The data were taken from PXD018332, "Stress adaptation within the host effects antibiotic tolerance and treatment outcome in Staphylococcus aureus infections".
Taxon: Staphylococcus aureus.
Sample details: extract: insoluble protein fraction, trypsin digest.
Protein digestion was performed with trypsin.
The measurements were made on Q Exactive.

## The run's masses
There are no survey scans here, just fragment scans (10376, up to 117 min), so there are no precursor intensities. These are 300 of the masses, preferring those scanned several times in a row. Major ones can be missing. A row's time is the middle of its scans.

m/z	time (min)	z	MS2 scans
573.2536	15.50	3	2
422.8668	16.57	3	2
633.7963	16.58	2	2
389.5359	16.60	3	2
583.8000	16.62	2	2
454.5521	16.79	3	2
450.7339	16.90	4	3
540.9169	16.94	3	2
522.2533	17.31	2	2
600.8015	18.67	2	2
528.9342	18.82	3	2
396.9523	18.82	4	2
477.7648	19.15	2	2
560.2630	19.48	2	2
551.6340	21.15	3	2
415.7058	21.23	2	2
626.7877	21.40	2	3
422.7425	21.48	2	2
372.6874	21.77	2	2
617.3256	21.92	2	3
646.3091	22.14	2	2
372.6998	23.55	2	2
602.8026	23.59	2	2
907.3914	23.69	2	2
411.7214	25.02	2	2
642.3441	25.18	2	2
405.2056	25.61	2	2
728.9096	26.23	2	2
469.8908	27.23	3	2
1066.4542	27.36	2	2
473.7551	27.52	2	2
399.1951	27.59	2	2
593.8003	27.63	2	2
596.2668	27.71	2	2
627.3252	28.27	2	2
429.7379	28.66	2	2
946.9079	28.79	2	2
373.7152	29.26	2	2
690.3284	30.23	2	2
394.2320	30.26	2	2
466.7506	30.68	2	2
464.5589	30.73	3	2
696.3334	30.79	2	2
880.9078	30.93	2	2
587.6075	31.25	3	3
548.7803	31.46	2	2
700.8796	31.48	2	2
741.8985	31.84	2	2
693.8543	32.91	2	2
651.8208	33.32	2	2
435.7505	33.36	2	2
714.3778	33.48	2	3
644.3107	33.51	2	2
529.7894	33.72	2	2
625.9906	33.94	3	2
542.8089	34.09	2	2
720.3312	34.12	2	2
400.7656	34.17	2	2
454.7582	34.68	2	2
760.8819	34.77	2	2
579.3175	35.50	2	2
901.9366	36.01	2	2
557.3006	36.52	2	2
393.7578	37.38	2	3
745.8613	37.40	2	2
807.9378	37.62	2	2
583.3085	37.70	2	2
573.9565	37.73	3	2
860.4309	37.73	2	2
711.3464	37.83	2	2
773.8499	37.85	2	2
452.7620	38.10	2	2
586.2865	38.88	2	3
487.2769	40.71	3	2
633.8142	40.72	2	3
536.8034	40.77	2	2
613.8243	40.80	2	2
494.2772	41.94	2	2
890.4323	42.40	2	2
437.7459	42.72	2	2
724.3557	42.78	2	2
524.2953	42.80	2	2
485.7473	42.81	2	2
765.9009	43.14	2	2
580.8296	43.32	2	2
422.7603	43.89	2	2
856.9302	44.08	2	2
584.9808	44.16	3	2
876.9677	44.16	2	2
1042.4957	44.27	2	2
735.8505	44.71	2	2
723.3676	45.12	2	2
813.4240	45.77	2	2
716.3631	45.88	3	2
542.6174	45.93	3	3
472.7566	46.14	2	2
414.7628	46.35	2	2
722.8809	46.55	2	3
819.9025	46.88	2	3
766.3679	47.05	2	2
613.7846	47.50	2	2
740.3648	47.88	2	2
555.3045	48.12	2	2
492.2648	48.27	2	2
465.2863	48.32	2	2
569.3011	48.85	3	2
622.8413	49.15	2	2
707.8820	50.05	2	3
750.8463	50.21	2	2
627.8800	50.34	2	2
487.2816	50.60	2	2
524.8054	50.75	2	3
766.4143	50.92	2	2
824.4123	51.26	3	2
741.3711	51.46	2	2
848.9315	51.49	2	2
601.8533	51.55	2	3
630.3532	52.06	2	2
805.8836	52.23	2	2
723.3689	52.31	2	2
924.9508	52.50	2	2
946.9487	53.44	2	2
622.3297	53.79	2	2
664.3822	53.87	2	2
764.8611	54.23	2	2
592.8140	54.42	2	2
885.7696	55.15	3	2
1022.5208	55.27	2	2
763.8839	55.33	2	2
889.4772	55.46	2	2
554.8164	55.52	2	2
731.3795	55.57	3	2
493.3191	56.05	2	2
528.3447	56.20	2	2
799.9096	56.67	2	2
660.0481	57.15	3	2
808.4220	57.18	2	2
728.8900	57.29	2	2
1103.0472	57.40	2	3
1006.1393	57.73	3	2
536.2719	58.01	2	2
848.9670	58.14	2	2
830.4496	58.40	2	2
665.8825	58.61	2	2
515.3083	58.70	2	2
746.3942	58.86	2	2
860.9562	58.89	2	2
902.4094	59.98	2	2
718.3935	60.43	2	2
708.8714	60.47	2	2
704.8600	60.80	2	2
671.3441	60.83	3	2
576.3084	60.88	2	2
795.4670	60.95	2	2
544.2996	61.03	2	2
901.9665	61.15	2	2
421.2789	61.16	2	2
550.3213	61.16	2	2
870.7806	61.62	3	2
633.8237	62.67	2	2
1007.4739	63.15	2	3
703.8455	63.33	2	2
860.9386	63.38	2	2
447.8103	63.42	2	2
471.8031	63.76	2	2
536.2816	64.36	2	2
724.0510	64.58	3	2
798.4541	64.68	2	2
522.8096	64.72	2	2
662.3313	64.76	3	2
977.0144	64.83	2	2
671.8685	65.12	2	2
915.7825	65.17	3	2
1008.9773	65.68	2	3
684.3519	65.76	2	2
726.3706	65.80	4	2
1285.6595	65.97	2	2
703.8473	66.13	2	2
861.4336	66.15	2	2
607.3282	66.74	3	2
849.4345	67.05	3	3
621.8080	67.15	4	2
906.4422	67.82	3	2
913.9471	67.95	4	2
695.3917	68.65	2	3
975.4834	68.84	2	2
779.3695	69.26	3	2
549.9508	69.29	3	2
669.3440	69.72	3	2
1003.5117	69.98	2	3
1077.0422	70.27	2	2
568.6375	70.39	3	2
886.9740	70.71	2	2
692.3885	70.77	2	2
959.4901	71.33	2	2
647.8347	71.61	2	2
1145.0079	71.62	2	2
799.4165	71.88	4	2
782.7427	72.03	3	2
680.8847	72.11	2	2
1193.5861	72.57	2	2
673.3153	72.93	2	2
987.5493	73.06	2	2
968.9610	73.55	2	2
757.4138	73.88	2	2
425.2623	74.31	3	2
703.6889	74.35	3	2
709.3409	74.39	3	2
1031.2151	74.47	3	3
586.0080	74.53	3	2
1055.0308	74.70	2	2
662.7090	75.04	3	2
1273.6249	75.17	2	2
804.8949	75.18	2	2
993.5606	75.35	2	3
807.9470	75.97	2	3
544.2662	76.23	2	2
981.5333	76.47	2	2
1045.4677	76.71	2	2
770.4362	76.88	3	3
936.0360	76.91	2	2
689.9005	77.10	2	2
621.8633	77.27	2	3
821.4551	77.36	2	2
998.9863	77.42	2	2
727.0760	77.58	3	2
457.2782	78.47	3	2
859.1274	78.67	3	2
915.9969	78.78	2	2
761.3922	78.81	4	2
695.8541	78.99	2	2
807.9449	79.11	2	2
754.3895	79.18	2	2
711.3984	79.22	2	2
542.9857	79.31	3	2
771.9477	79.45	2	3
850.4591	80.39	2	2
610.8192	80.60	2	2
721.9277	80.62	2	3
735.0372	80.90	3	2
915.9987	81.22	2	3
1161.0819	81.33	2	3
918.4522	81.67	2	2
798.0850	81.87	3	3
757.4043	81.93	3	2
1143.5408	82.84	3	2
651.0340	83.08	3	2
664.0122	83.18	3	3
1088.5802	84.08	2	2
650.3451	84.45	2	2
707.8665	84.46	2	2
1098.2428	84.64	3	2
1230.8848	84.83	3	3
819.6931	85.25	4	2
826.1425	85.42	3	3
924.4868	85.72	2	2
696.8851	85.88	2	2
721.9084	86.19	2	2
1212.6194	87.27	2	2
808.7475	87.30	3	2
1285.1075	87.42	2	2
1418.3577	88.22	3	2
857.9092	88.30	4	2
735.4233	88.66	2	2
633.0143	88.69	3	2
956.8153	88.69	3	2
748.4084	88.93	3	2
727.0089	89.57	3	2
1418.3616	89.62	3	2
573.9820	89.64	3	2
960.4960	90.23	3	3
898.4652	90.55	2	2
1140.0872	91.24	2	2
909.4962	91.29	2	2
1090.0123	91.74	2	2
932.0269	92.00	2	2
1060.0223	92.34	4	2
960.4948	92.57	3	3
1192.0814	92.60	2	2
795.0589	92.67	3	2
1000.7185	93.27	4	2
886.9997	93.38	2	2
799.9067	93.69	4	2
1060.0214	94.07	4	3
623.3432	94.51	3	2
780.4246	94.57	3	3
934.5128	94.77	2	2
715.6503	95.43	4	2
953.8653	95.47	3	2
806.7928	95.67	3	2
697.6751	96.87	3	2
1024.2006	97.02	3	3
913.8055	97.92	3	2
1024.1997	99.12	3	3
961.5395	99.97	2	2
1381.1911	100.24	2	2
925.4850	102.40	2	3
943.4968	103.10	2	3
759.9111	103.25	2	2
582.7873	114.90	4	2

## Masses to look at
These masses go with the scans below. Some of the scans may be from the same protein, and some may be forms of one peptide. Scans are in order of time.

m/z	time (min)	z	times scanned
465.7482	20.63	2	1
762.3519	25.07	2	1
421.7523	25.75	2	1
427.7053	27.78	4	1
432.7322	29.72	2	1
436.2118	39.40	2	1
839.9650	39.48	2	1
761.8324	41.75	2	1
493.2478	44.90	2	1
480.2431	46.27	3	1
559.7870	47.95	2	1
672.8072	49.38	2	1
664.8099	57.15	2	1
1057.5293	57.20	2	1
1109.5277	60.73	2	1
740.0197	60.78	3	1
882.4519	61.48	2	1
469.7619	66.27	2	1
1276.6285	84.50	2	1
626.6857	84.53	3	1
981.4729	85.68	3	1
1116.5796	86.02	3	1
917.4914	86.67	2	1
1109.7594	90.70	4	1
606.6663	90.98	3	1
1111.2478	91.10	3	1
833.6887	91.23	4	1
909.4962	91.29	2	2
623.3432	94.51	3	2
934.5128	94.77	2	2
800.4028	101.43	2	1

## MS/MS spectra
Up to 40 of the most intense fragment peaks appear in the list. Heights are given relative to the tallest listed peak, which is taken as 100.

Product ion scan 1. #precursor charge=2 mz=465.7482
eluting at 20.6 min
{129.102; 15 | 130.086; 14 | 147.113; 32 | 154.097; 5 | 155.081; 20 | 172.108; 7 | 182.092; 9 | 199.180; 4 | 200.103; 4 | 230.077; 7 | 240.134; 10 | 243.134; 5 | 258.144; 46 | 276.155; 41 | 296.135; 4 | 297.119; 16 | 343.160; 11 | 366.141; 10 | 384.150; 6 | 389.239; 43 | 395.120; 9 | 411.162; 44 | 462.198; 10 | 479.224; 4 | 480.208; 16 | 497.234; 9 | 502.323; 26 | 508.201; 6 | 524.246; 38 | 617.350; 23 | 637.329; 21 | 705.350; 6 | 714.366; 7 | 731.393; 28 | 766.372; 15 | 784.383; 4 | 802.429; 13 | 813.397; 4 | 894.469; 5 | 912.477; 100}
Proposed peptide: QANDIIEK
Reliability: high, 99%
Protein: Adenylosuccinate lyase (purB, Q99SX9)
Labelled peaks: y1-H2O 129.102 | y1-NH3 130.086 | y1 147.113 | a2 172.108 | b2-H2O 182.092 | b2 200.103 | internal ND 230.077 | internal IE 243.134 | y2-H2O 258.144 | y2 276.155 | b3-H2O 296.135 | b3-NH3 297.119 | internal NDI 343.160 | y3 389.239 | b4-H2O 411.162 | y4 502.323 | b5-H2O 524.246 | y5 617.350 | b6-H2O 637.329 | y6-NH3 714.366 | y6 731.393 | b7-H2O 766.372 | b7 784.383 | y7 802.429

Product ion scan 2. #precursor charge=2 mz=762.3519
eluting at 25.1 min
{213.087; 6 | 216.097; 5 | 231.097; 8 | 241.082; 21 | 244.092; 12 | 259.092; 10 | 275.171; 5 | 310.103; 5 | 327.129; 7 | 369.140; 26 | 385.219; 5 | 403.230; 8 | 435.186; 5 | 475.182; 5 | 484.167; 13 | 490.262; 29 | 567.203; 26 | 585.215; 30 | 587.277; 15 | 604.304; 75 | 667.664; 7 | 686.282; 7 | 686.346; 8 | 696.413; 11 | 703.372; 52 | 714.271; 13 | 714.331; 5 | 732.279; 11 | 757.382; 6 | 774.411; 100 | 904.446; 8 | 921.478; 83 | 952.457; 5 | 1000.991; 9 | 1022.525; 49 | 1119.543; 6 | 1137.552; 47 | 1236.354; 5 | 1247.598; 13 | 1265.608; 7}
Proposed peptide: EEQDTFAVNSQQK
Reliability: high, 99%
Protein: a variant or close relative of Probable acetyl-CoA acyltransferase (SAV0354, Q99WM3)
Labelled peaks: internal SQ 216.097 | a2 231.097 | b2-H2O 241.082 | internal QD 244.092 | b2 259.092 | y2 275.171 | b3-H2O 369.140 | y3-H2O 385.219 | y3 403.230 | internal DTFA 435.186 | b4-H2O 484.167 | y4 490.262 | b5-H2O 585.215 | y5-NH3 587.277 | y5 604.304 | y6-NH3 686.346 | y6 703.372 | b6-H2O 732.279 | y7-NH3 757.382 | y7 774.411 | y8-NH3 904.446 | y8 921.478 | y9 1022.525 | y10-H2O 1119.543 | y10 1137.552 | y11-H2O 1247.598 | y11 1265.608

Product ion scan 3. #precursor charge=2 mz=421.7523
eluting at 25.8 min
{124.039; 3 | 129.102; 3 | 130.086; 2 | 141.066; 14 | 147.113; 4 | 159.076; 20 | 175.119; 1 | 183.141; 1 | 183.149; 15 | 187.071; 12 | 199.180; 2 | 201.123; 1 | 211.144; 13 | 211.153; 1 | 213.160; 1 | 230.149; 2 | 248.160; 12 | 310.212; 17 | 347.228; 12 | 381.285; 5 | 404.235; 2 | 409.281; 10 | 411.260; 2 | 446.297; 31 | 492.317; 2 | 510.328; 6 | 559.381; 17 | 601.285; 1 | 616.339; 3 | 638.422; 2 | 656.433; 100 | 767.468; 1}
Proposed peptide: GEPIVVTK
Reliability: high, 99%
Protein: a variant or close relative of Probable acetyl-CoA acyltransferase (SAV0354, Q99WM3)
Labelled peaks: y1-H2O 129.102 | y1-NH3 130.086 | y1 147.113 | a2 159.076 | internal PI-CO 183.149 | b2 187.071 | internal VT 201.123 | internal PI 211.144 | internal IV 213.160 | y2-H2O 230.149 | y2 248.160 | internal PIV 310.212 | y3 347.228 | internal PIVV 409.281 | y4 446.297 | internal PIVVT 510.328 | y5 559.381 | y6-H2O 638.422 | y6 656.433 | y7-H2O 767.468

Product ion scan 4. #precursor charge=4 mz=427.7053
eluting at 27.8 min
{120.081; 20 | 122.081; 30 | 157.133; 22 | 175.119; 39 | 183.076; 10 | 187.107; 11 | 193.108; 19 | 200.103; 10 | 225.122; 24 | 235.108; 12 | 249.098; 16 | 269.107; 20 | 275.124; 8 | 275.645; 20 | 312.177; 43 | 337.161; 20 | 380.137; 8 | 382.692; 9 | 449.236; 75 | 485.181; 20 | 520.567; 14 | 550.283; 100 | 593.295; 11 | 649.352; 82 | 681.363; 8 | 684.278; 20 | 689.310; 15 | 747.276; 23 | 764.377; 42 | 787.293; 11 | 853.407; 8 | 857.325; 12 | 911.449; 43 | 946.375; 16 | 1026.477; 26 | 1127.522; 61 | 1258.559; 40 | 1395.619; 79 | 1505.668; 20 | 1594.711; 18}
Proposed peptide: LAQHMTDFDVTHHR
Reliability: high, 99%
Protein: Peroxide-responsive repressor PerR (perR, Q9RQL3)
Labelled peaks: imm(F) 120.081 | a2 157.133 | y1 175.119 | internal AQ 200.103 | y3²⁺ 225.122 | internal HM 269.107 | internal HH 275.124 | y4²⁺ 275.645 | y2 312.177 | internal AQH 337.161 | y6²⁺ 382.692 | y3 449.236 | internal HMTD 485.181 | y4 550.283 | y5 649.352 | y11-H2O²⁺ 689.310 | y6 764.377 | y7 911.449 | y8 1026.477 | y9 1127.522 | y10 1258.559 | y11 1395.619 | y12-H2O 1505.668 | y13 1594.711

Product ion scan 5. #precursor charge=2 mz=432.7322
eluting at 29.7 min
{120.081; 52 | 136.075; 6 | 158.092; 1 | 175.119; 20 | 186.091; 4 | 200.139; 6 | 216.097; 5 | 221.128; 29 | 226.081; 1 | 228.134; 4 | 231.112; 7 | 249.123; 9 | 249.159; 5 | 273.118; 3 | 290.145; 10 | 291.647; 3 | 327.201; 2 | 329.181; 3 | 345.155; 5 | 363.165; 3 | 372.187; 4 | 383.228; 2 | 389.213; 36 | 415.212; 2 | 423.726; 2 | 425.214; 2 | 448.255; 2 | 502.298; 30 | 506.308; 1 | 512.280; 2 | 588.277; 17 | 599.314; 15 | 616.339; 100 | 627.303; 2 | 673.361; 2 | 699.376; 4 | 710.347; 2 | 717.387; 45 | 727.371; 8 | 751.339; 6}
Proposed peptide: FTNIVDR
Reliability: high, 99%
Protein: Adenylosuccinate lyase (purB, Q99SX9)
Labelled peaks: imm(F) 120.081 | y1-NH3 158.092 | y1 175.119 | internal NI-CO 200.139 | internal TN 216.097 | a2 221.128 | internal NI 228.134 | b2-H2O 231.112 | b2 249.123 | y2-NH3 273.118 | y2 290.145 | internal NIV 327.201 | internal TNI 329.181 | b3-H2O 345.155 | b3 363.165 | y3-NH3 372.187 | y3 389.213 | parent-H2O²⁺ 423.726 | y4 502.298 | y5-NH3 599.314 | y5 616.339 | y6-H2O 699.376 | y6 717.387

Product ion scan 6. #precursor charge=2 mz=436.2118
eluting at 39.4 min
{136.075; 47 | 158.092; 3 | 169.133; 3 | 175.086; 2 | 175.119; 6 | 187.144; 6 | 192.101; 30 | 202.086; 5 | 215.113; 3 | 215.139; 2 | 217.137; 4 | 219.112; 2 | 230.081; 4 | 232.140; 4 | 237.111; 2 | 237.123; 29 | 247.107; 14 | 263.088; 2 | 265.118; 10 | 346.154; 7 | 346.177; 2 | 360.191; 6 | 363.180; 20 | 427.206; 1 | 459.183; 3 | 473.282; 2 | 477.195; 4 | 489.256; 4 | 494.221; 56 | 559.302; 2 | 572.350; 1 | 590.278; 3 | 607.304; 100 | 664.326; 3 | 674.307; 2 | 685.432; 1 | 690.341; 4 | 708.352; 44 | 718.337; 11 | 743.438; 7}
Proposed peptide: YTLMMGR
Reliability: high, 99%
Protein: Adenylosuccinate lyase (purB, Q99SX9)
Labelled peaks: imm(Y) 136.075 | y1-NH3 158.092 | y1 175.119 | internal TL-CO 187.144 | y2-NH3 215.113 | internal TL 215.139 | y2 232.140 | a2 237.123 | b2-H2O 247.107 | internal MM 263.088 | b2 265.118 | y3-NH3 346.154 | internal TLM 346.177 | b3-H2O 360.191 | y3 363.180 | parent-H2O²⁺ 427.206 | y4-NH3 477.195 | y4 494.221 | y5-NH3 590.278 | y5 607.304 | y6-H2O 690.341 | y6 708.352

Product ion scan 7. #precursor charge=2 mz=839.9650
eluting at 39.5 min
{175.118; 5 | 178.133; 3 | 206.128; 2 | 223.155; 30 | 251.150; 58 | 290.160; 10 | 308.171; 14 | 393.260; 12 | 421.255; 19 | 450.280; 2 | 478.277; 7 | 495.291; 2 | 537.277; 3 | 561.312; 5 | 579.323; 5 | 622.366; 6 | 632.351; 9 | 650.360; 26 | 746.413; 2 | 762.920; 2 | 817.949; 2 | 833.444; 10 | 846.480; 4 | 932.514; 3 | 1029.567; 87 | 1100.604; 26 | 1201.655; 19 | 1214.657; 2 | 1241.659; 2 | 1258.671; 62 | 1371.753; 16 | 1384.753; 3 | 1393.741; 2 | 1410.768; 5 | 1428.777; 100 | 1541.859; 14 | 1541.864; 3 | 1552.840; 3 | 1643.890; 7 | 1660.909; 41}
Proposed peptide: HLGIGTAPVSTQTLQR
Reliability: high, 99%
Protein: Adenylosuccinate lyase (purB, Q99SX9)
Labelled peaks: y1 175.118 | a2 223.155 | b2 251.150 | b3-H2O 290.160 | b3 308.171 | a4 393.260 | b4 421.255 | a5 450.280 | b5 478.277 | b6-H2O 561.312 | b6 579.323 | a7 622.366 | b7 650.360 | y6 746.413 | y15-NH3²⁺ 762.920 | y7 833.444 | b9 846.480 | y8 932.514 | y9 1029.567 | y10 1100.604 | y11 1201.655 | y12 1258.671 | y13 1371.753 | y14-H2O 1410.768 | y14 1428.777 | y15 1541.864

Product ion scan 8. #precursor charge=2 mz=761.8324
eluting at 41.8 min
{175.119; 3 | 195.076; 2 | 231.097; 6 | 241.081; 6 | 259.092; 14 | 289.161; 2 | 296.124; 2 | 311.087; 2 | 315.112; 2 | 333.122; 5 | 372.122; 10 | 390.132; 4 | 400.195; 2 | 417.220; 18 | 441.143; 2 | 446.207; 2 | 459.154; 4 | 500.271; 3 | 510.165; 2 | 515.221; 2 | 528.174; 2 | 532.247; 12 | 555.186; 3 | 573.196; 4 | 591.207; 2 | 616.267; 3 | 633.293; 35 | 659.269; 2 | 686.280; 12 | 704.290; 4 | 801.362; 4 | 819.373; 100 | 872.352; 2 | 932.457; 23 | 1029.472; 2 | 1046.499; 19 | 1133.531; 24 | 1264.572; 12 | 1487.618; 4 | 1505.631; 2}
Proposed peptide: EEMSNIWTDQNR
Reliability: high, 99%
Protein: Adenylosuccinate lyase (purB, Q99SX9)
Labelled peaks: y1 175.119 | a2 231.097 | b2-H2O 241.081 | b2 259.092 | y2 289.161 | internal MSN-H2O 315.112 | internal MSN 333.122 | b3-H2O 372.122 | b3 390.132 | y3-NH3 400.195 | y3 417.220 | internal MSNI 446.207 | b4-H2O 459.154 | y4-NH3 515.221 | y4 532.247 | b5-H2O 573.196 | b5 591.207 | y5-NH3 616.267 | y5 633.293 | b6-H2O 686.280 | b6 704.290 | y6-H2O 801.362 | y6 819.373 | b7-H2O 872.352 | y7 932.457 | y8-NH3 1029.472 | y8 1046.499 | y9 1133.531 | y10 1264.572

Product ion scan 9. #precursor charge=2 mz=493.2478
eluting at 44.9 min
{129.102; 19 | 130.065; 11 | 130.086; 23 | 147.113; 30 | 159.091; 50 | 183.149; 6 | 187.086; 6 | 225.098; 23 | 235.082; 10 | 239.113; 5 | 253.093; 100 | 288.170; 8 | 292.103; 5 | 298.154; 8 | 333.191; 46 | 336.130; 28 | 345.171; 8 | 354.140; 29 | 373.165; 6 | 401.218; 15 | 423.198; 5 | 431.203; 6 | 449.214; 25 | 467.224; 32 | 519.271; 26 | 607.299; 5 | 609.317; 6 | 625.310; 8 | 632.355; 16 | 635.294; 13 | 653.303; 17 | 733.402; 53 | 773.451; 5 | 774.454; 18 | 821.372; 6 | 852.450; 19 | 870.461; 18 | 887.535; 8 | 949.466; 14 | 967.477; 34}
Proposed peptide: DHTLWWK
Reliability: high, 99%
Protein: ATP synthase subunit a (atpB, Q99SE9)
Labelled peaks: y1-H2O 129.102 | y1-NH3 130.086 | y1 147.113 | imm(W) 159.091 | a2 225.098 | b2-H2O 235.082 | internal HT 239.113 | b2 253.093 | y2 333.191 | b3-H2O 336.130 | internal WW-CO 345.171 | b3 354.140 | internal WW 373.165 | internal TLW 401.218 | b4-H2O 449.214 | b4 467.224 | y3 519.271 | a5 625.310 | y4 632.355 | b5-H2O 635.294 | b5 653.303 | y5 733.402 | b6-H2O 821.372 | y6-H2O 852.450 | y6 870.461

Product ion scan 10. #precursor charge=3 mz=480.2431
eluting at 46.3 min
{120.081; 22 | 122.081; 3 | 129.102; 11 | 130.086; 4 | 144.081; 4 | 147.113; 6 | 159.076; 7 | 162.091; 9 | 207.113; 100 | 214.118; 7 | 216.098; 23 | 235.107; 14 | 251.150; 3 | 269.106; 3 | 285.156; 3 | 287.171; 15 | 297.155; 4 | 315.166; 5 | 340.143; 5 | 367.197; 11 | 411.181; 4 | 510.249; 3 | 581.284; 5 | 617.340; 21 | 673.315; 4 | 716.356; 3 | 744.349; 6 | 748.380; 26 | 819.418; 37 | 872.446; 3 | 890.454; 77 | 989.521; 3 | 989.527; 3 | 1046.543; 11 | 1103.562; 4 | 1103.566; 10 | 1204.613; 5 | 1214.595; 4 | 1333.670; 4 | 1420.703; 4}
Proposed peptide: SFTGGVAAMHLGYK
Reliability: high, 99%
Protein: Demethylmenaquinone methyltransferase (menG, P67061)
Labelled peaks: imm(F) 120.081 | y1-H2O 129.102 | y1-NH3 130.086 | y1 147.113 | internal TG 159.076 | a2 207.113 | internal GGV 214.118 | internal TGG 216.098 | b2 235.107 | internal HL 251.150 | internal MH 269.106 | internal GGVA 285.156 | internal TGGV 315.166 | internal AMH 340.143 | y3 367.197 | internal AAMH 411.181 | y5 617.340 | y6 748.380 | y7 819.418 | y8 890.454 | y9 989.521 | y10 1046.543 | y11 1103.566 | y12 1204.613 | y13-H2O 1333.670

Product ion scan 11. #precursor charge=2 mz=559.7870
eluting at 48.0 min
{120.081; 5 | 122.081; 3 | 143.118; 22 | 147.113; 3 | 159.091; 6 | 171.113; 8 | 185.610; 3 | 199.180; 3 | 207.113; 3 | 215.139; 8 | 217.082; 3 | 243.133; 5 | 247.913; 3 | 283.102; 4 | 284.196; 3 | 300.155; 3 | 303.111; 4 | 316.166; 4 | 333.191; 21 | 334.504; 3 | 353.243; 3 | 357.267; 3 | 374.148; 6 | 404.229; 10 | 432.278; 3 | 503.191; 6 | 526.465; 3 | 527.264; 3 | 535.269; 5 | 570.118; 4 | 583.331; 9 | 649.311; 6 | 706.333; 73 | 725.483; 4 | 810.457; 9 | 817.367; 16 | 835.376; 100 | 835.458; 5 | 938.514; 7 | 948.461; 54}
Proposed peptide: GIIEGNMAWK
Reliability: high, 99%
Protein: ATP synthase subunit a (atpB, Q99SE9)
Labelled peaks: a2 143.118 | y1 147.113 | imm(W) 159.091 | b2 171.113 | internal IE-CO 215.139 | internal IE 243.133 | b3 284.196 | internal IEG 300.155 | internal GNM 303.111 | y2-NH3 316.166 | y2 333.191 | internal GNMA 374.148 | y3 404.229 | y4 535.269 | y5 649.311 | y6 706.333 | y7-H2O 817.367 | y7 835.376 | y8 948.461

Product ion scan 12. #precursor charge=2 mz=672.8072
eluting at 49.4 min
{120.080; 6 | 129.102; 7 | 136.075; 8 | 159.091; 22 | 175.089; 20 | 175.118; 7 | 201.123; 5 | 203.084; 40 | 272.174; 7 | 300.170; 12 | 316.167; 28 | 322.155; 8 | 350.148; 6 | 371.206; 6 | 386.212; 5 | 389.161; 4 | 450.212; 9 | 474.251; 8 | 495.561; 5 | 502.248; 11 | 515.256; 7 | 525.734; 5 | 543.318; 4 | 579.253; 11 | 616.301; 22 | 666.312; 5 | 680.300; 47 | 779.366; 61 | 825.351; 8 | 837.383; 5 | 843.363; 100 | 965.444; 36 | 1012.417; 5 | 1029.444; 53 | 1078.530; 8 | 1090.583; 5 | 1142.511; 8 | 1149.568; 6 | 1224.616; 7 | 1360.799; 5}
Proposed peptide: MALWYTEM[Oxidation]QR
Reliability: high, 99%
Protein: Adenylosuccinate lyase (purB, Q99SX9)
Labelled peaks: imm(Y) 136.075 | imm(W) 159.091 | a2 175.089 | y1 175.118 | b2 203.084 | internal LW-CO 272.174 | internal LW 300.170 | b3 316.167 | internal WY-CO 322.155 | internal WY 350.148 | internal ALW 371.206 | y3-CH4SO 386.212 | y3 450.212 | a4 474.251 | b4 502.248 | y4-CH4SO 515.256 | y4 579.253 | y5-CH4SO 616.301 | y5 680.300 | y6-CH4SO 779.366 | y6-H2O 825.351 | y6 843.363 | y7-CH4SO 965.444 | y7-NH3 1012.417 | y7 1029.444 | y8-CH4SO 1078.530 | y9-CH4SO 1149.568

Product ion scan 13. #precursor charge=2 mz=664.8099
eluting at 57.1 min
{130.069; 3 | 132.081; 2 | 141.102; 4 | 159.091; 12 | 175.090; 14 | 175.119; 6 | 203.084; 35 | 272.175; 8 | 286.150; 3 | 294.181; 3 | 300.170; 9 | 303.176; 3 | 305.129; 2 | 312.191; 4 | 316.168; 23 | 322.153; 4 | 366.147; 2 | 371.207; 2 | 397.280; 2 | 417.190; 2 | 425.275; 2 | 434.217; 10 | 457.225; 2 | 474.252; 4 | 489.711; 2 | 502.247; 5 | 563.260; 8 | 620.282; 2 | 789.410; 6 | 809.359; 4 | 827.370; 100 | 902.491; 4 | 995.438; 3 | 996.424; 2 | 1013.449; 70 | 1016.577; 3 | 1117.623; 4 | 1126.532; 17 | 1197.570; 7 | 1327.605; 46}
Against scan 12, this peptide measures about 15.99 Da lighter. Recurring here: scan 12's b2, b3, b4 and y1. Moved by the same mass: that scan's y3 to 434.217, y4 to 563.260, y6 to 827.370, y7 to 1013.449.
Proposed peptide: MALWYTEMQR
Reliability: high, 99%
Protein: Adenylosuccinate lyase (purB, Q99SX9)
Labelled peaks: imm(W) 159.091 | a2 175.090 | y1 175.119 | b2 203.084 | internal LW-CO 272.175 | y2-NH3 286.150 | internal LW 300.170 | y2 303.176 | b3 316.168 | internal ALW 371.207 | y3-NH3 417.190 | y3 434.217 | a4 474.252 | b4 502.247 | y4 563.260 | y6-H2O 809.359 | y6 827.370 | y7-H2O 995.438 | y7-NH3 996.424 | y7 1013.449 | y8 1126.532 | y9 1197.570

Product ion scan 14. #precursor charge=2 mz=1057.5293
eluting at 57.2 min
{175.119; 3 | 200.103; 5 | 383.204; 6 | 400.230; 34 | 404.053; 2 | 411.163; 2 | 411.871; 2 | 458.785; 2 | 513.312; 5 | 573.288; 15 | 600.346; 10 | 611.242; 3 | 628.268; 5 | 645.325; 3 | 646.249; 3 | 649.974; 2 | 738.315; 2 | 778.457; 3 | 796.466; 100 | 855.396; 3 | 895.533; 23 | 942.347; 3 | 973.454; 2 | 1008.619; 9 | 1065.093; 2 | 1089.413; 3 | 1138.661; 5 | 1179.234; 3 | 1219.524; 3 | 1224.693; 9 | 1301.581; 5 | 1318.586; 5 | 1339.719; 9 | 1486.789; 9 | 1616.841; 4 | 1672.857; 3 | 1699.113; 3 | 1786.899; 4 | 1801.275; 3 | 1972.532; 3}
Proposed peptide: AQQNGEFDSEIVPVSIPQR
Reliability: high, 99%
Protein: Probable acetyl-CoA acyltransferase (SAV0354, Q99WM3)
Labelled peaks: y1 175.119 | b2 200.103 | y3-NH3 383.204 | y3 400.230 | y4 513.312 | y5 600.346 | b6-NH3 611.242 | b6 628.268 | y7-H2O 778.457 | y7 796.466 | y8 895.533 | y9 1008.619 | b10-NH3 1089.413 | b11 1219.524 | y11 1224.693 | b12 1318.586 | y12 1339.719 | y13 1486.789 | y15 1672.857 | y16 1786.899

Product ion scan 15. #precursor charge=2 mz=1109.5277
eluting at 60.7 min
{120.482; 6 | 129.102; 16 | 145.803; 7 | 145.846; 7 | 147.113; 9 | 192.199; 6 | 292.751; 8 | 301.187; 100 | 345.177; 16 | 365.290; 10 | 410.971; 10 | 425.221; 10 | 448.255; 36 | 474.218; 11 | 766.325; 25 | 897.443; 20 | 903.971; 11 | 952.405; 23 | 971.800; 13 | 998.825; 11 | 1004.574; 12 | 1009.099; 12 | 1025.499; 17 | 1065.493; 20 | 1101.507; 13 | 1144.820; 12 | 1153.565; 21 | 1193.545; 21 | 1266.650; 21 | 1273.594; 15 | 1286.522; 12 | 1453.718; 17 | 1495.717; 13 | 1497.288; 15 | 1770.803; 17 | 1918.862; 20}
Proposed peptide: SKEEYEWLQQSTFNFPGK
Reliability: high, 99%
Protein: Demethylmenaquinone methyltransferase (menG, P67061)
Labelled peaks: y1-H2O 129.102 | y1 147.113 | y3 301.187 | b3 345.177 | y4 448.255 | b4 474.218 | b6 766.325 | y8 897.443 | b7 952.405 | y9 1025.499 | b8 1065.493 | y10 1153.565 | b9 1193.545 | y11 1266.650 | b14 1770.803

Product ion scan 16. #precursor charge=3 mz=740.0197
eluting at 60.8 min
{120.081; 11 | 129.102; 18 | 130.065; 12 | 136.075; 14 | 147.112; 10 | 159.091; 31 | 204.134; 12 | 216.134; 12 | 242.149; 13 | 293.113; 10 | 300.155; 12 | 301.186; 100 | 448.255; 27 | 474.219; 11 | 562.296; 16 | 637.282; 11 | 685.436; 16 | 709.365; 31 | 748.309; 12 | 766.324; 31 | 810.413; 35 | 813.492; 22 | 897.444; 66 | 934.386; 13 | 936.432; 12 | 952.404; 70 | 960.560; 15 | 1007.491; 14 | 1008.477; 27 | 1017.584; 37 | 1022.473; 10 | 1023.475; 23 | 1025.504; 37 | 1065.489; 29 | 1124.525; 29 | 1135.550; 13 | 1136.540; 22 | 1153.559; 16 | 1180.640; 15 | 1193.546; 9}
Same neutral mass as scan 15, at another charge and at about the same time. Shared peaks include that scan's b8, b9, y1, y3, y4, y8, y9 and y10.
Proposed peptide: SKEEYEWLQQSTFNFPGK
Reliability: high, 99%
Protein: Demethylmenaquinone methyltransferase (menG, P67061)
Labelled peaks: imm(F) 120.081 | y1-H2O 129.102 | imm(Y) 136.075 | y1 147.112 | imm(W) 159.091 | y2 204.134 | b2 216.134 | internal LQ 242.149 | internal EY 293.113 | y3 301.186 | y4 448.255 | b4 474.219 | y5 562.296 | b5 637.282 | y6 709.365 | b6-H2O 748.309 | b6 766.324 | y7 810.413 | y8 897.444 | b7-H2O 934.386 | b7 952.404 | y9-H2O 1007.491 | y9-NH3 1008.477 | y9 1025.504 | b8 1065.489 | y10-H2O 1135.550 | y10-NH3 1136.540 | y10 1153.559 | b9 1193.546

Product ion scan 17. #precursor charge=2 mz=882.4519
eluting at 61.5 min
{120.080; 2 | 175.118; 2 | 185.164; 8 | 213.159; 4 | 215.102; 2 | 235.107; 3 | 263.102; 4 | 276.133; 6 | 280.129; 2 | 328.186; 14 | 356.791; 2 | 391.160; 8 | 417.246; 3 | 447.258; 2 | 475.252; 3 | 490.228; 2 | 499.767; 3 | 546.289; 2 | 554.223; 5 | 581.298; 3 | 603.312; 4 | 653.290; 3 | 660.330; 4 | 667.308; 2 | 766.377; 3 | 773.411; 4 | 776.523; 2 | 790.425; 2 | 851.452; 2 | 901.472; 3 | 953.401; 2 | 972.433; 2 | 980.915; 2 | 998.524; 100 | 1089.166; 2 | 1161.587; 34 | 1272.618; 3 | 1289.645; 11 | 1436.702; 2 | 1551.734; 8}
Proposed peptide: IVDFQYPQLNEIER
Reliability: high, 99%
Protein: Peroxide-responsive repressor PerR (perR, Q9RQL3)
Labelled peaks: imm(F) 120.080 | y1 175.118 | a2 185.164 | b2 213.159 | internal VD 215.102 | internal DF-CO 235.107 | internal DF 263.102 | internal FQ 276.133 | b3 328.186 | internal DFQ 391.160 | y3 417.246 | a4 447.258 | b4 475.252 | internal VDFQ 490.228 | y8²⁺ 499.767 | y4 546.289 | internal DFQY 554.223 | y9²⁺ 581.298 | b5 603.312 | y5 660.330 | b6 766.377 | y6 773.411 | y7 901.472 | y8 998.524 | y9 1161.587 | y10-NH3 1272.618 | y10 1289.645 | y11 1436.702 | y12 1551.734

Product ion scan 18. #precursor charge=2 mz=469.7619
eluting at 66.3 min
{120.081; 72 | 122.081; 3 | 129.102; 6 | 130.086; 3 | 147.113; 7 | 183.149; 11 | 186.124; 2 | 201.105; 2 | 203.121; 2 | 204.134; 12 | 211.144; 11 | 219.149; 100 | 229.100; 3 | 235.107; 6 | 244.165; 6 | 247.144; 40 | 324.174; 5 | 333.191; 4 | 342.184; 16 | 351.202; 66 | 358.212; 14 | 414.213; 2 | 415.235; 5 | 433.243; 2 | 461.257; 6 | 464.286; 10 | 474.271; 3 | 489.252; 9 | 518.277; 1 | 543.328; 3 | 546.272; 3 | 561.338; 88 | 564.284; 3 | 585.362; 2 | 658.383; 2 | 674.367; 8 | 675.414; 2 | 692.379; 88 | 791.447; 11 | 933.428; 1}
Proposed peptide: FVMPIFGK
Reliability: high, 99%
Protein: Demethylmenaquinone methyltransferase (menG, P67061)
Labelled peaks: imm(F) 120.081 | y1-H2O 129.102 | y1-NH3 130.086 | y1 147.113 | internal PI-CO 183.149 | y2-H2O 186.124 | internal MP-CO 201.105 | y2 204.134 | internal PI 211.144 | a2 219.149 | internal MP 229.100 | b2 247.144 | y3-H2O 333.191 | internal MPI 342.184 | y3 351.202 | internal PIF 358.212 | internal PIFG 415.235 | y4 464.286 | internal MPIF 489.252 | y5 561.338 | y6 692.379 | y7 791.447

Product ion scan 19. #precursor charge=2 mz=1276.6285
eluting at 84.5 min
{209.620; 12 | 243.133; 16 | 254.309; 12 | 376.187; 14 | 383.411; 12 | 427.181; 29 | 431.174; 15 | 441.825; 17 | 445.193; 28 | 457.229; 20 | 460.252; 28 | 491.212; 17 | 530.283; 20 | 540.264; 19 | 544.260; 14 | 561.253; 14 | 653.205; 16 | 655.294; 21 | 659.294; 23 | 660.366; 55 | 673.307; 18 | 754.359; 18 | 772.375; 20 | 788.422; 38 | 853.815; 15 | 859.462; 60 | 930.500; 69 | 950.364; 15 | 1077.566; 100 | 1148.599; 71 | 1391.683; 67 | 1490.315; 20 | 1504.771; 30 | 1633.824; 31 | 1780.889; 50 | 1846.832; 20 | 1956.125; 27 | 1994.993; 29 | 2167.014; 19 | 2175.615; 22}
Proposed peptide: ELSDIDVFELNEAFAAQSLAVDR
Reliability: high, 99%
Protein: a variant or close relative of Probable acetyl-CoA acyltransferase (SAV0354, Q99WM3)
Labelled peaks: b2 243.133 | internal VFE 376.187 | b4-H2O 427.181 | internal SDID 431.174 | b4 445.193 | y4 460.252 | internal DVFE 491.212 | b5-H2O 540.264 | b6-H2O 655.294 | y6 660.366 | b6 673.307 | b7-H2O 754.359 | b7 772.375 | y7 788.422 | y8 859.462 | y9 930.500 | y10 1077.566 | y11 1148.599 | y13 1391.683 | y14 1504.771 | y15 1633.824 | y16 1780.889 | y18 1994.993

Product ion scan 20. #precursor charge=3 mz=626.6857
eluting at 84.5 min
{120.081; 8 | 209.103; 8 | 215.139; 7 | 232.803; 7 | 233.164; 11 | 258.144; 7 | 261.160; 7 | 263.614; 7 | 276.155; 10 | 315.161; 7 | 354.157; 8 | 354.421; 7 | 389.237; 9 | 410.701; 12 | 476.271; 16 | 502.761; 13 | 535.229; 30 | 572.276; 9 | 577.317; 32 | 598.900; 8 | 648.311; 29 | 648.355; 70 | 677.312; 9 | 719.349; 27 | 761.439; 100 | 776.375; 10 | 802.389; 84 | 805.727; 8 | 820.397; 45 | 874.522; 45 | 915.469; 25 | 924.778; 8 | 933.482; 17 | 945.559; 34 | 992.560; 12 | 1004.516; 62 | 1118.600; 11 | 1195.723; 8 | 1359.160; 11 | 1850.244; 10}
Proposed peptide: HAYYIATLALIATSLEK
Reliability: high, 99%
Protein: Adenylosuccinate lyase (purB, Q99SX9)
Labelled peaks: b2 209.103 | internal TL 215.139 | y2-H2O 258.144 | y2 276.155 | b3-H2O 354.157 | y3 389.237 | b7²⁺ 410.701 | y4 476.271 | b9²⁺ 502.761 | b4 535.229 | y5 577.317 | b5 648.311 | y6 648.355 | b6 719.349 | y7 761.439 | b7-H2O 802.389 | b7 820.397 | y8 874.522 | b8-H2O 915.469 | b8 933.482 | y9 945.559 | b9 1004.516

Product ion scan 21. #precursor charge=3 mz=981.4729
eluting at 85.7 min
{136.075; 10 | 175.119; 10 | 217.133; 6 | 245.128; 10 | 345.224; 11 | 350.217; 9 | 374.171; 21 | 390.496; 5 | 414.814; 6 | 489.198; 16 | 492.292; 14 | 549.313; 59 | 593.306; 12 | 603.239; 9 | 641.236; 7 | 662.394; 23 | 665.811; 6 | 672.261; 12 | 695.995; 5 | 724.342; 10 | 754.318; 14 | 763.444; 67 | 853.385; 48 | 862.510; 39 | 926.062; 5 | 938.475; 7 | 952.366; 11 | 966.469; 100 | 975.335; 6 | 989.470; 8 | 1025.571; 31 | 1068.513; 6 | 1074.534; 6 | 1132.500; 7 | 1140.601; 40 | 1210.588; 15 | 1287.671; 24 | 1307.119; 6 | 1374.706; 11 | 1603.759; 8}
Proposed peptide: LVHGDAMELPFEDNSFDYVTIGFGLR
Reliability: high, 99%
Protein: Demethylmenaquinone methyltransferase (menG, P67061)
Labelled peaks: imm(Y) 136.075 | y1 175.119 | internal PF-CO 217.133 | internal PF 245.128 | y3 345.224 | b3 350.217 | internal MEL 374.171 | internal PFED 489.198 | y4 492.292 | y5 549.313 | b6 593.306 | internal PFEDN 603.239 | y6 662.394 | b7 724.342 | y7 763.444 | b8 853.385 | y8 862.510 | a9 938.475 | b9 966.469 | y9 1025.571 | b20-NH3²⁺ 1132.500 | y10 1140.601 | b11 1210.588 | y11 1287.671 | y12 1374.706 | y14 1603.759

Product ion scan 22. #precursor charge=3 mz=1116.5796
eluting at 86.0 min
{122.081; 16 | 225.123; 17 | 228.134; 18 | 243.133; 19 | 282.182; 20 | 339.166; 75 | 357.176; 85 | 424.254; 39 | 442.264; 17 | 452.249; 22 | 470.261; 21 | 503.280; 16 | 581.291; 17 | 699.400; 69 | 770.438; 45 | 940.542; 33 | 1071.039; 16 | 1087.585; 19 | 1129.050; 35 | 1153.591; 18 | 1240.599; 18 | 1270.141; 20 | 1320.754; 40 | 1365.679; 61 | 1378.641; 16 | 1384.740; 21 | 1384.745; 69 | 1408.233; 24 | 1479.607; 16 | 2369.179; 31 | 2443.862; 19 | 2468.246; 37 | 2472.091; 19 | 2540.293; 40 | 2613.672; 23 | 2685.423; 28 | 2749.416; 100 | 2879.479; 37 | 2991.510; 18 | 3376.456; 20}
Proposed peptide: ELNIEPLAVLDGFGSHGVDPSIM[Oxidation]GIAPVGAVEK
Reliability: fairly high, 90%
Protein: Probable acetyl-CoA acyltransferase (SAV0354, Q99WM3)
Labelled peaks: b2-H2O 225.123 | internal LN 228.134 | b2 243.133 | internal PLA 282.182 | b3-H2O 339.166 | b3 357.176 | internal PVGAV 424.254 | y9²⁺ 442.264 | b4-H2O 452.249 | b4 470.261 | y5 503.280 | b5-H2O 581.291 | y7 699.400 | y8 770.438 | y10 940.542 | y22²⁺ 1071.039 | y11 1087.585 | y26²⁺ 1270.141 | y14-CH4SO 1320.754 | y14 1384.745 | y24 2369.179 | y25 2468.246 | y28-CH4SO 2685.423 | y28 2749.416

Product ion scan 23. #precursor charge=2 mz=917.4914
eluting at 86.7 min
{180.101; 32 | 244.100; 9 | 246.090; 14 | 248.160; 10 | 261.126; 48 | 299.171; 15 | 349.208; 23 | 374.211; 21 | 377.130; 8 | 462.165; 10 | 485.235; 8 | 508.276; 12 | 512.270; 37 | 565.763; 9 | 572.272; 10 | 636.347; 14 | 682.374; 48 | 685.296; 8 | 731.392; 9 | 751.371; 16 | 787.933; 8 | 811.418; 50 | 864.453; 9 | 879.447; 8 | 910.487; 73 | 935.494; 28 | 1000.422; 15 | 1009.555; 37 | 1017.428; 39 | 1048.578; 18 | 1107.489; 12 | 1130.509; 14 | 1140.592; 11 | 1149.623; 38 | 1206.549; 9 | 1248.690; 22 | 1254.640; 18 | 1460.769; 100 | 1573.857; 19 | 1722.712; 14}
Proposed peptide: IM[Oxidation]LPDVTIALDYALNR
Reliability: high, 99%
Protein: Adenylosuccinate lyase (purB, Q99SX9)
Labelled peaks: b2 261.126 | internal ALN 299.171 | b3 374.211 | y5 636.347 | y6 751.371 | y7 864.453 | y8 935.494 | y9 1048.578 | y10 1149.623 | y11 1248.690 | y13 1460.769 | y14 1573.857

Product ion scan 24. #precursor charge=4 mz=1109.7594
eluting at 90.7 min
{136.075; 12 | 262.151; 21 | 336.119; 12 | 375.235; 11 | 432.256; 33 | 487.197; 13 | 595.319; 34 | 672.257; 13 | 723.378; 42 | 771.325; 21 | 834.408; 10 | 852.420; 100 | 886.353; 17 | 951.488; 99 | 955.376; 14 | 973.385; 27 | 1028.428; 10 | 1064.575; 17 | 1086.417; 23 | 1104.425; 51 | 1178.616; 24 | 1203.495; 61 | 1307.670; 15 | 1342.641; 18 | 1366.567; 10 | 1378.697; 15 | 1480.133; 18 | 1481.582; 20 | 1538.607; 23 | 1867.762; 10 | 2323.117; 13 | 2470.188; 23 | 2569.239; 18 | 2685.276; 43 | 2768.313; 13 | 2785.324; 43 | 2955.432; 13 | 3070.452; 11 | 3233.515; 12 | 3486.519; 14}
Proposed peptide: MGHQSMVDSMVYDGLTDVFNQYHMGITAENLVEQYGISR
Reliability: high, 99%
Protein: Probable acetyl-CoA acyltransferase (SAV0354, Q99WM3)
Labelled peaks: imm(Y) 136.075 | y2 262.151 | internal YDG 336.119 | y3 375.235 | y4 432.256 | b9²⁺ 487.197 | y5 595.319 | b6 672.257 | y6 723.378 | b7 771.325 | y7-H2O 834.408 | y7 852.420 | b8 886.353 | y8 951.488 | b9-H2O 955.376 | b9 973.385 | y9 1064.575 | b10-H2O 1086.417 | b10 1104.425 | y10 1178.616 | b11 1203.495 | y23²⁺ 1342.641 | b12 1366.567 | y12 1378.697 | b13 1481.582 | b14 1538.607 | b17 1867.762 | y20 2323.117 | y21 2470.188 | y22 2569.239 | y24-NH3 2768.313 | y24 2785.324 | y26 2955.432 | y27 3070.452 | y28 3233.515

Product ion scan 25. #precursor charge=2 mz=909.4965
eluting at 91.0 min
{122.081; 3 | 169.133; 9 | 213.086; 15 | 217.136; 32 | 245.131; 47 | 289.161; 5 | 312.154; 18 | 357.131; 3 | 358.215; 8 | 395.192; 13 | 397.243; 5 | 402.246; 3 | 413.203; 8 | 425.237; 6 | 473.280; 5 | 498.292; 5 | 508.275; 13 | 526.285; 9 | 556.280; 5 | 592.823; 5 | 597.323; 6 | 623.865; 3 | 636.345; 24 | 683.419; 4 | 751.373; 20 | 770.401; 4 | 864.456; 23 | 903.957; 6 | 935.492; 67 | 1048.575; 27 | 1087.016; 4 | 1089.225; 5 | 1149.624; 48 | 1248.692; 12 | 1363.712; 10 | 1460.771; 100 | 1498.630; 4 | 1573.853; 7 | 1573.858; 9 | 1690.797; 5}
Compared with scan 23, this peptide measures about 15.99 Da lighter. Shared peaks include that scan's y6, y7, y8, y9, y10, y11, y13 and y14. Shifted by that mass: that scan's b2 to 245.131, b3 to 358.215.
Proposed peptide: IMLPDVTIALDYALNR
Reliability: high, 99%
Protein: Adenylosuccinate lyase (purB, Q99SX9)
Labelled peaks: internal PD 213.086 | a2 217.136 | b2 245.131 | y2 289.161 | internal PDV 312.154 | b3 358.215 | y3 402.246 | internal PDVT 413.203 | internal LPDV 425.237 | y4 473.280 | internal PDVTI 526.285 | internal PDVTIA 597.323 | y5 636.345 | y6 751.373 | y7 864.456 | y8 935.492 | y9 1048.575 | y10 1149.624 | y11 1248.692 | y12 1363.712 | y13 1460.771 | y14 1573.858

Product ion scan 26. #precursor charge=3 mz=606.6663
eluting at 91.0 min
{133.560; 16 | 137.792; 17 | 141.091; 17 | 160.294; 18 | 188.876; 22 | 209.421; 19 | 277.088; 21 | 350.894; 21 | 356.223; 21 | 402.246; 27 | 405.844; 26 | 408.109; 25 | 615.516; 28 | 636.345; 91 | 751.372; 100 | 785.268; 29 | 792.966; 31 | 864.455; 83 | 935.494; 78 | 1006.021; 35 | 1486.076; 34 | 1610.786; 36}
The same neutral mass as scan 25, at another charge and at about the same time. The peaks in common include that scan's y3, y5, y6, y7 and y8.
Proposed peptide: IMLPDVTIALDYALNR
Reliability: fairly high, 90%
Protein: Adenylosuccinate lyase (purB, Q99SX9)
Labelled peaks: y3 402.246 | y5 636.345 | y6 751.372 | y7 864.455 | y8 935.494

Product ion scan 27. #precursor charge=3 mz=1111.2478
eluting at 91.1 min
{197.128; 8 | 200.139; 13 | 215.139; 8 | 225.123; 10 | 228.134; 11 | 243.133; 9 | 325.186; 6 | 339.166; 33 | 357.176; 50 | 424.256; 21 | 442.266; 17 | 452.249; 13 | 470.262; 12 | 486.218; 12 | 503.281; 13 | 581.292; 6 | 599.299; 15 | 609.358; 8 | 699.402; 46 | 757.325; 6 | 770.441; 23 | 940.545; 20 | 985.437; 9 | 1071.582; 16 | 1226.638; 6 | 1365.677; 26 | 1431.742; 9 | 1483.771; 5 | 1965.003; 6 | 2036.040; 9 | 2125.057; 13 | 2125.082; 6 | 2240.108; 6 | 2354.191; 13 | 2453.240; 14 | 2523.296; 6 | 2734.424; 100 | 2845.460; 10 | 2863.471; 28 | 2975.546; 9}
Against scan 22, the neutral mass is about 16.00 Da lighter. Shared peaks include that scan's b2, b3, b4, y5, y7, y8, y9²⁺ and y10. Moved by the same mass: that scan's y11 to 1071.582.
Proposed peptide: ELNIEPLAVLDGFGSHGVDPSIMGIAPVGAVEK
Reliability: high, 98%
Protein: Probable acetyl-CoA acyltransferase (SAV0354, Q99WM3)
Labelled peaks: internal PV 197.128 | internal LN-CO 200.139 | a2 215.139 | b2-H2O 225.123 | internal LN 228.134 | b2 243.133 | internal APVG 325.186 | b3-H2O 339.166 | b3 357.176 | internal PVGAV 424.256 | y9²⁺ 442.266 | b4-H2O 452.249 | b4 470.262 | y5 503.281 | b5-H2O 581.292 | b5 599.299 | internal PLAVLD 609.358 | y7 699.402 | y8 770.441 | y10 940.545 | y11 1071.582 | y25²⁺ 1226.638 | b27²⁺ 1365.677 | y29²⁺ 1431.742 | y15 1483.771 | y22 2125.082 | y23 2240.108 | y26 2523.296 | y29-NH3 2845.460 | y30 2975.546

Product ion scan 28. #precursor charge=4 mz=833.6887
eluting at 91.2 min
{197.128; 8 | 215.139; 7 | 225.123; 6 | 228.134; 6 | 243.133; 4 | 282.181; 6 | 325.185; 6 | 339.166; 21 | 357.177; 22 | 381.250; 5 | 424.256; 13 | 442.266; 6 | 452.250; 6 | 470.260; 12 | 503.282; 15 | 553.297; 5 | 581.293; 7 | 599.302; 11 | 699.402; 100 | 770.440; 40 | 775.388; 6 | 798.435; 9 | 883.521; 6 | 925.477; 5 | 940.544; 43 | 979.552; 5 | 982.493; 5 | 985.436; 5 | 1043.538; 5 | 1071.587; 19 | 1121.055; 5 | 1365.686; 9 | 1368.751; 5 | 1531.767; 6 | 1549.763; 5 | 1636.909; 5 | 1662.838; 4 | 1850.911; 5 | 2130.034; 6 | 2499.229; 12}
Same neutral mass as scan 27, at another charge and at about the same time. Recurring here: that scan's b5, b27²⁺, y5, y7, y8, y9²⁺, y10 and y11.
Proposed peptide: ELNIEPLAVLDGFGSHGVDPSIMGIAPVGAVEK
Reliability: fairly high, 90%
Protein: Probable acetyl-CoA acyltransferase (SAV0354, Q99WM3)
Labelled peaks: internal PV 197.128 | a2 215.139 | b2-H2O 225.123 | internal LN 228.134 | b2 243.133 | internal PLA 282.181 | internal APVG 325.185 | b3-H2O 339.166 | b3 357.177 | internal PLAV 381.250 | internal PVGAV 424.256 | y9²⁺ 442.266 | b4-H2O 452.250 | b4 470.260 | y5 503.282 | internal PVGAVE 553.297 | b5-H2O 581.293 | b5 599.302 | y7 699.402 | y8 770.440 | y9 883.521 | y10 940.544 | b9 979.552 | b19²⁺ 982.493 | y11 1071.587 | b27²⁺ 1365.686 | y14 1368.751 | b21-H2O 2130.034

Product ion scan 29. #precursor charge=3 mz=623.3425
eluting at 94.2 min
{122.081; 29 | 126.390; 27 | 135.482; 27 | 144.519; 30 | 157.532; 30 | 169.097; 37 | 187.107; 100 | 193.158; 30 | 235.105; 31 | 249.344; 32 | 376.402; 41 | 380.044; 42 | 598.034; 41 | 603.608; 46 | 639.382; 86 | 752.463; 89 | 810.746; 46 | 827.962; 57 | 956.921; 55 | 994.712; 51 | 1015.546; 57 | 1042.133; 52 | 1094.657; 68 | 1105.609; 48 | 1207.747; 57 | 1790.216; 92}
Proposed peptide: DVPAYDLGATLIEHIIK
Reliability: fairly high, 90%
Protein: Probable acetyl-CoA acyltransferase (SAV0354, Q99WM3)
Labelled peaks: a2 187.107 | y5 639.382 | y6 752.463 | y10 1094.657 | y11 1207.747

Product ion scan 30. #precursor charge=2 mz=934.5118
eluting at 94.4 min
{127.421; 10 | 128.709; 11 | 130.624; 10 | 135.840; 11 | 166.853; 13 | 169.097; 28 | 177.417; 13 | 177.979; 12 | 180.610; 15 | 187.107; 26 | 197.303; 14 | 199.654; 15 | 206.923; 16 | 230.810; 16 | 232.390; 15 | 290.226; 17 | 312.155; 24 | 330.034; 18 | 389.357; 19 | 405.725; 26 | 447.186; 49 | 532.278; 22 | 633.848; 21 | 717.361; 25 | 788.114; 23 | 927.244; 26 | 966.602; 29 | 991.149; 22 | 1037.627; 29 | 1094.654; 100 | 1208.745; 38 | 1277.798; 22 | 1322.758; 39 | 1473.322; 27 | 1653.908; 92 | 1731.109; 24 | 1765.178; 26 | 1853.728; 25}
Proposed peptide: DVPAYDLGATLIEHIIK
Reliability: fairly high, 90%
Protein: Probable acetyl-CoA acyltransferase (SAV0354, Q99WM3)
Labelled peaks: a2 187.107 | b3 312.155 | internal PAYD 447.186 | y8 966.602 | y9 1037.627 | y10 1094.654 | y12 1322.758 | y15 1653.908

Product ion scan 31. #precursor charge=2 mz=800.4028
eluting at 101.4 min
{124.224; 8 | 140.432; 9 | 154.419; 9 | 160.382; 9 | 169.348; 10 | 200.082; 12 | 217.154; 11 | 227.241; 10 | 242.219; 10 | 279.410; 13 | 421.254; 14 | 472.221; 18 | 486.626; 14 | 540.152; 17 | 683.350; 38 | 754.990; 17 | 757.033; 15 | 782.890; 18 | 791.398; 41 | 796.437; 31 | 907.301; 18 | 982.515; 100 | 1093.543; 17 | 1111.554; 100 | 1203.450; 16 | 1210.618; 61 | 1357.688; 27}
Proposed peptide: QNFVEWIFDFVR
Reliability: high, 99%
Protein: ATP synthase subunit a (atpB, Q99SE9)
Labelled peaks: y3 421.254 | b4-NH3 472.221 | y5 683.350 | parent-H2O²⁺ 791.398 | y6 796.437 | y7 982.515 | y8-H2O 1093.543 | y8 1111.554 | y9 1210.618 | y10 1357.688

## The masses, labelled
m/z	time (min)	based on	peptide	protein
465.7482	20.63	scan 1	QANDIIEK	purB
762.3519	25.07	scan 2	EEQDTFAVNSQQK	a variant or close relative of SAV0354
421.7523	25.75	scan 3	GEPIVVTK	a variant or close relative of SAV0354
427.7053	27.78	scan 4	LAQHMTDFDVTHHR	perR
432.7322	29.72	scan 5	FTNIVDR	purB
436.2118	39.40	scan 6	YTLMMGR	purB
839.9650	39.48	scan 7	HLGIGTAPVSTQTLQR	purB
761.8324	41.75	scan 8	EEMSNIWTDQNR	purB
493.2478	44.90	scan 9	DHTLWWK	atpB
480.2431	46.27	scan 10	SFTGGVAAMHLGYK	menG
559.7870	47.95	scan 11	GIIEGNMAWK	atpB
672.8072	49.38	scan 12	MALWYTEM[Oxidation]QR	purB
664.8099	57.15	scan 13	MALWYTEMQR	purB
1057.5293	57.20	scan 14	AQQNGEFDSEIVPVSIPQR	SAV0354
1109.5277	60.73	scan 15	SKEEYEWLQQSTFNFPGK	menG
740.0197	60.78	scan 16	SKEEYEWLQQSTFNFPGK	menG
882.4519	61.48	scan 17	IVDFQYPQLNEIER	perR
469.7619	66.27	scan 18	FVMPIFGK	menG
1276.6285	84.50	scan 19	ELSDIDVFELNEAFAAQSLAVDR	a variant or close relative of SAV0354
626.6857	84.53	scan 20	HAYYIATLALIATSLEK	purB
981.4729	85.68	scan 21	LVHGDAMELPFEDNSFDYVTIGFGLR	menG
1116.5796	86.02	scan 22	ELNIEPLAVLDGFGSHGVDPSIM[Oxidation]GIAPVGAVEK	SAV0354
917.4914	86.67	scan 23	IM[Oxidation]LPDVTIALDYALNR	purB
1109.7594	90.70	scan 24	MGHQSMVDSMVYDGLTDVFNQYHMGITAENLVEQYGISR	SAV0354
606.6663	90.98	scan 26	IMLPDVTIALDYALNR	purB
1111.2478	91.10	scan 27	ELNIEPLAVLDGFGSHGVDPSIMGIAPVGAVEK	SAV0354
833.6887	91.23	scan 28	ELNIEPLAVLDGFGSHGVDPSIMGIAPVGAVEK	SAV0354
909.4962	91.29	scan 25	IMLPDVTIALDYALNR	purB
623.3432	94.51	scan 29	DVPAYDLGATLIEHIIK	SAV0354
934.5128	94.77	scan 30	DVPAYDLGATLIEHIIK	SAV0354
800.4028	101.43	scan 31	QNFVEWIFDFVR	atpB

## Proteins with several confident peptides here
- Scans 1, 5, 6, 7, 8, 12, 13, 20, 23, 25 and 26: 8 peptides of Adenylosuccinate lyase (purB, Q99SX9). These scans cover residues 8-19, 108-115, 133-139, 154-163, 201-216, 219-235 and 311-333 of its 431 residues.
- Scans 2, 3, 14, 19, 22, 24, 27, 28, 29 and 30: 7 peptides of Probable acetyl-CoA acyltransferase (SAV0354, Q99WM3) or of its close relatives.
- Scans 4 and 17: 2 peptides of Peroxide-responsive repressor PerR (perR, Q9RQL3). These scans cover residues 108-135 of its 148 residues.
- Scans 9, 11 and 31: 3 peptides of ATP synthase subunit a (atpB, Q99SE9). These scans cover residues 53-74 and 106-112 of its 242 residues.
- Scans 10, 15, 16, 18 and 21: 4 peptides of Demethylmenaquinone methyltransferase (menG, P67061). These scans cover residues 102-127, 172-179, 184-201 and 220-233 of its 241 residues.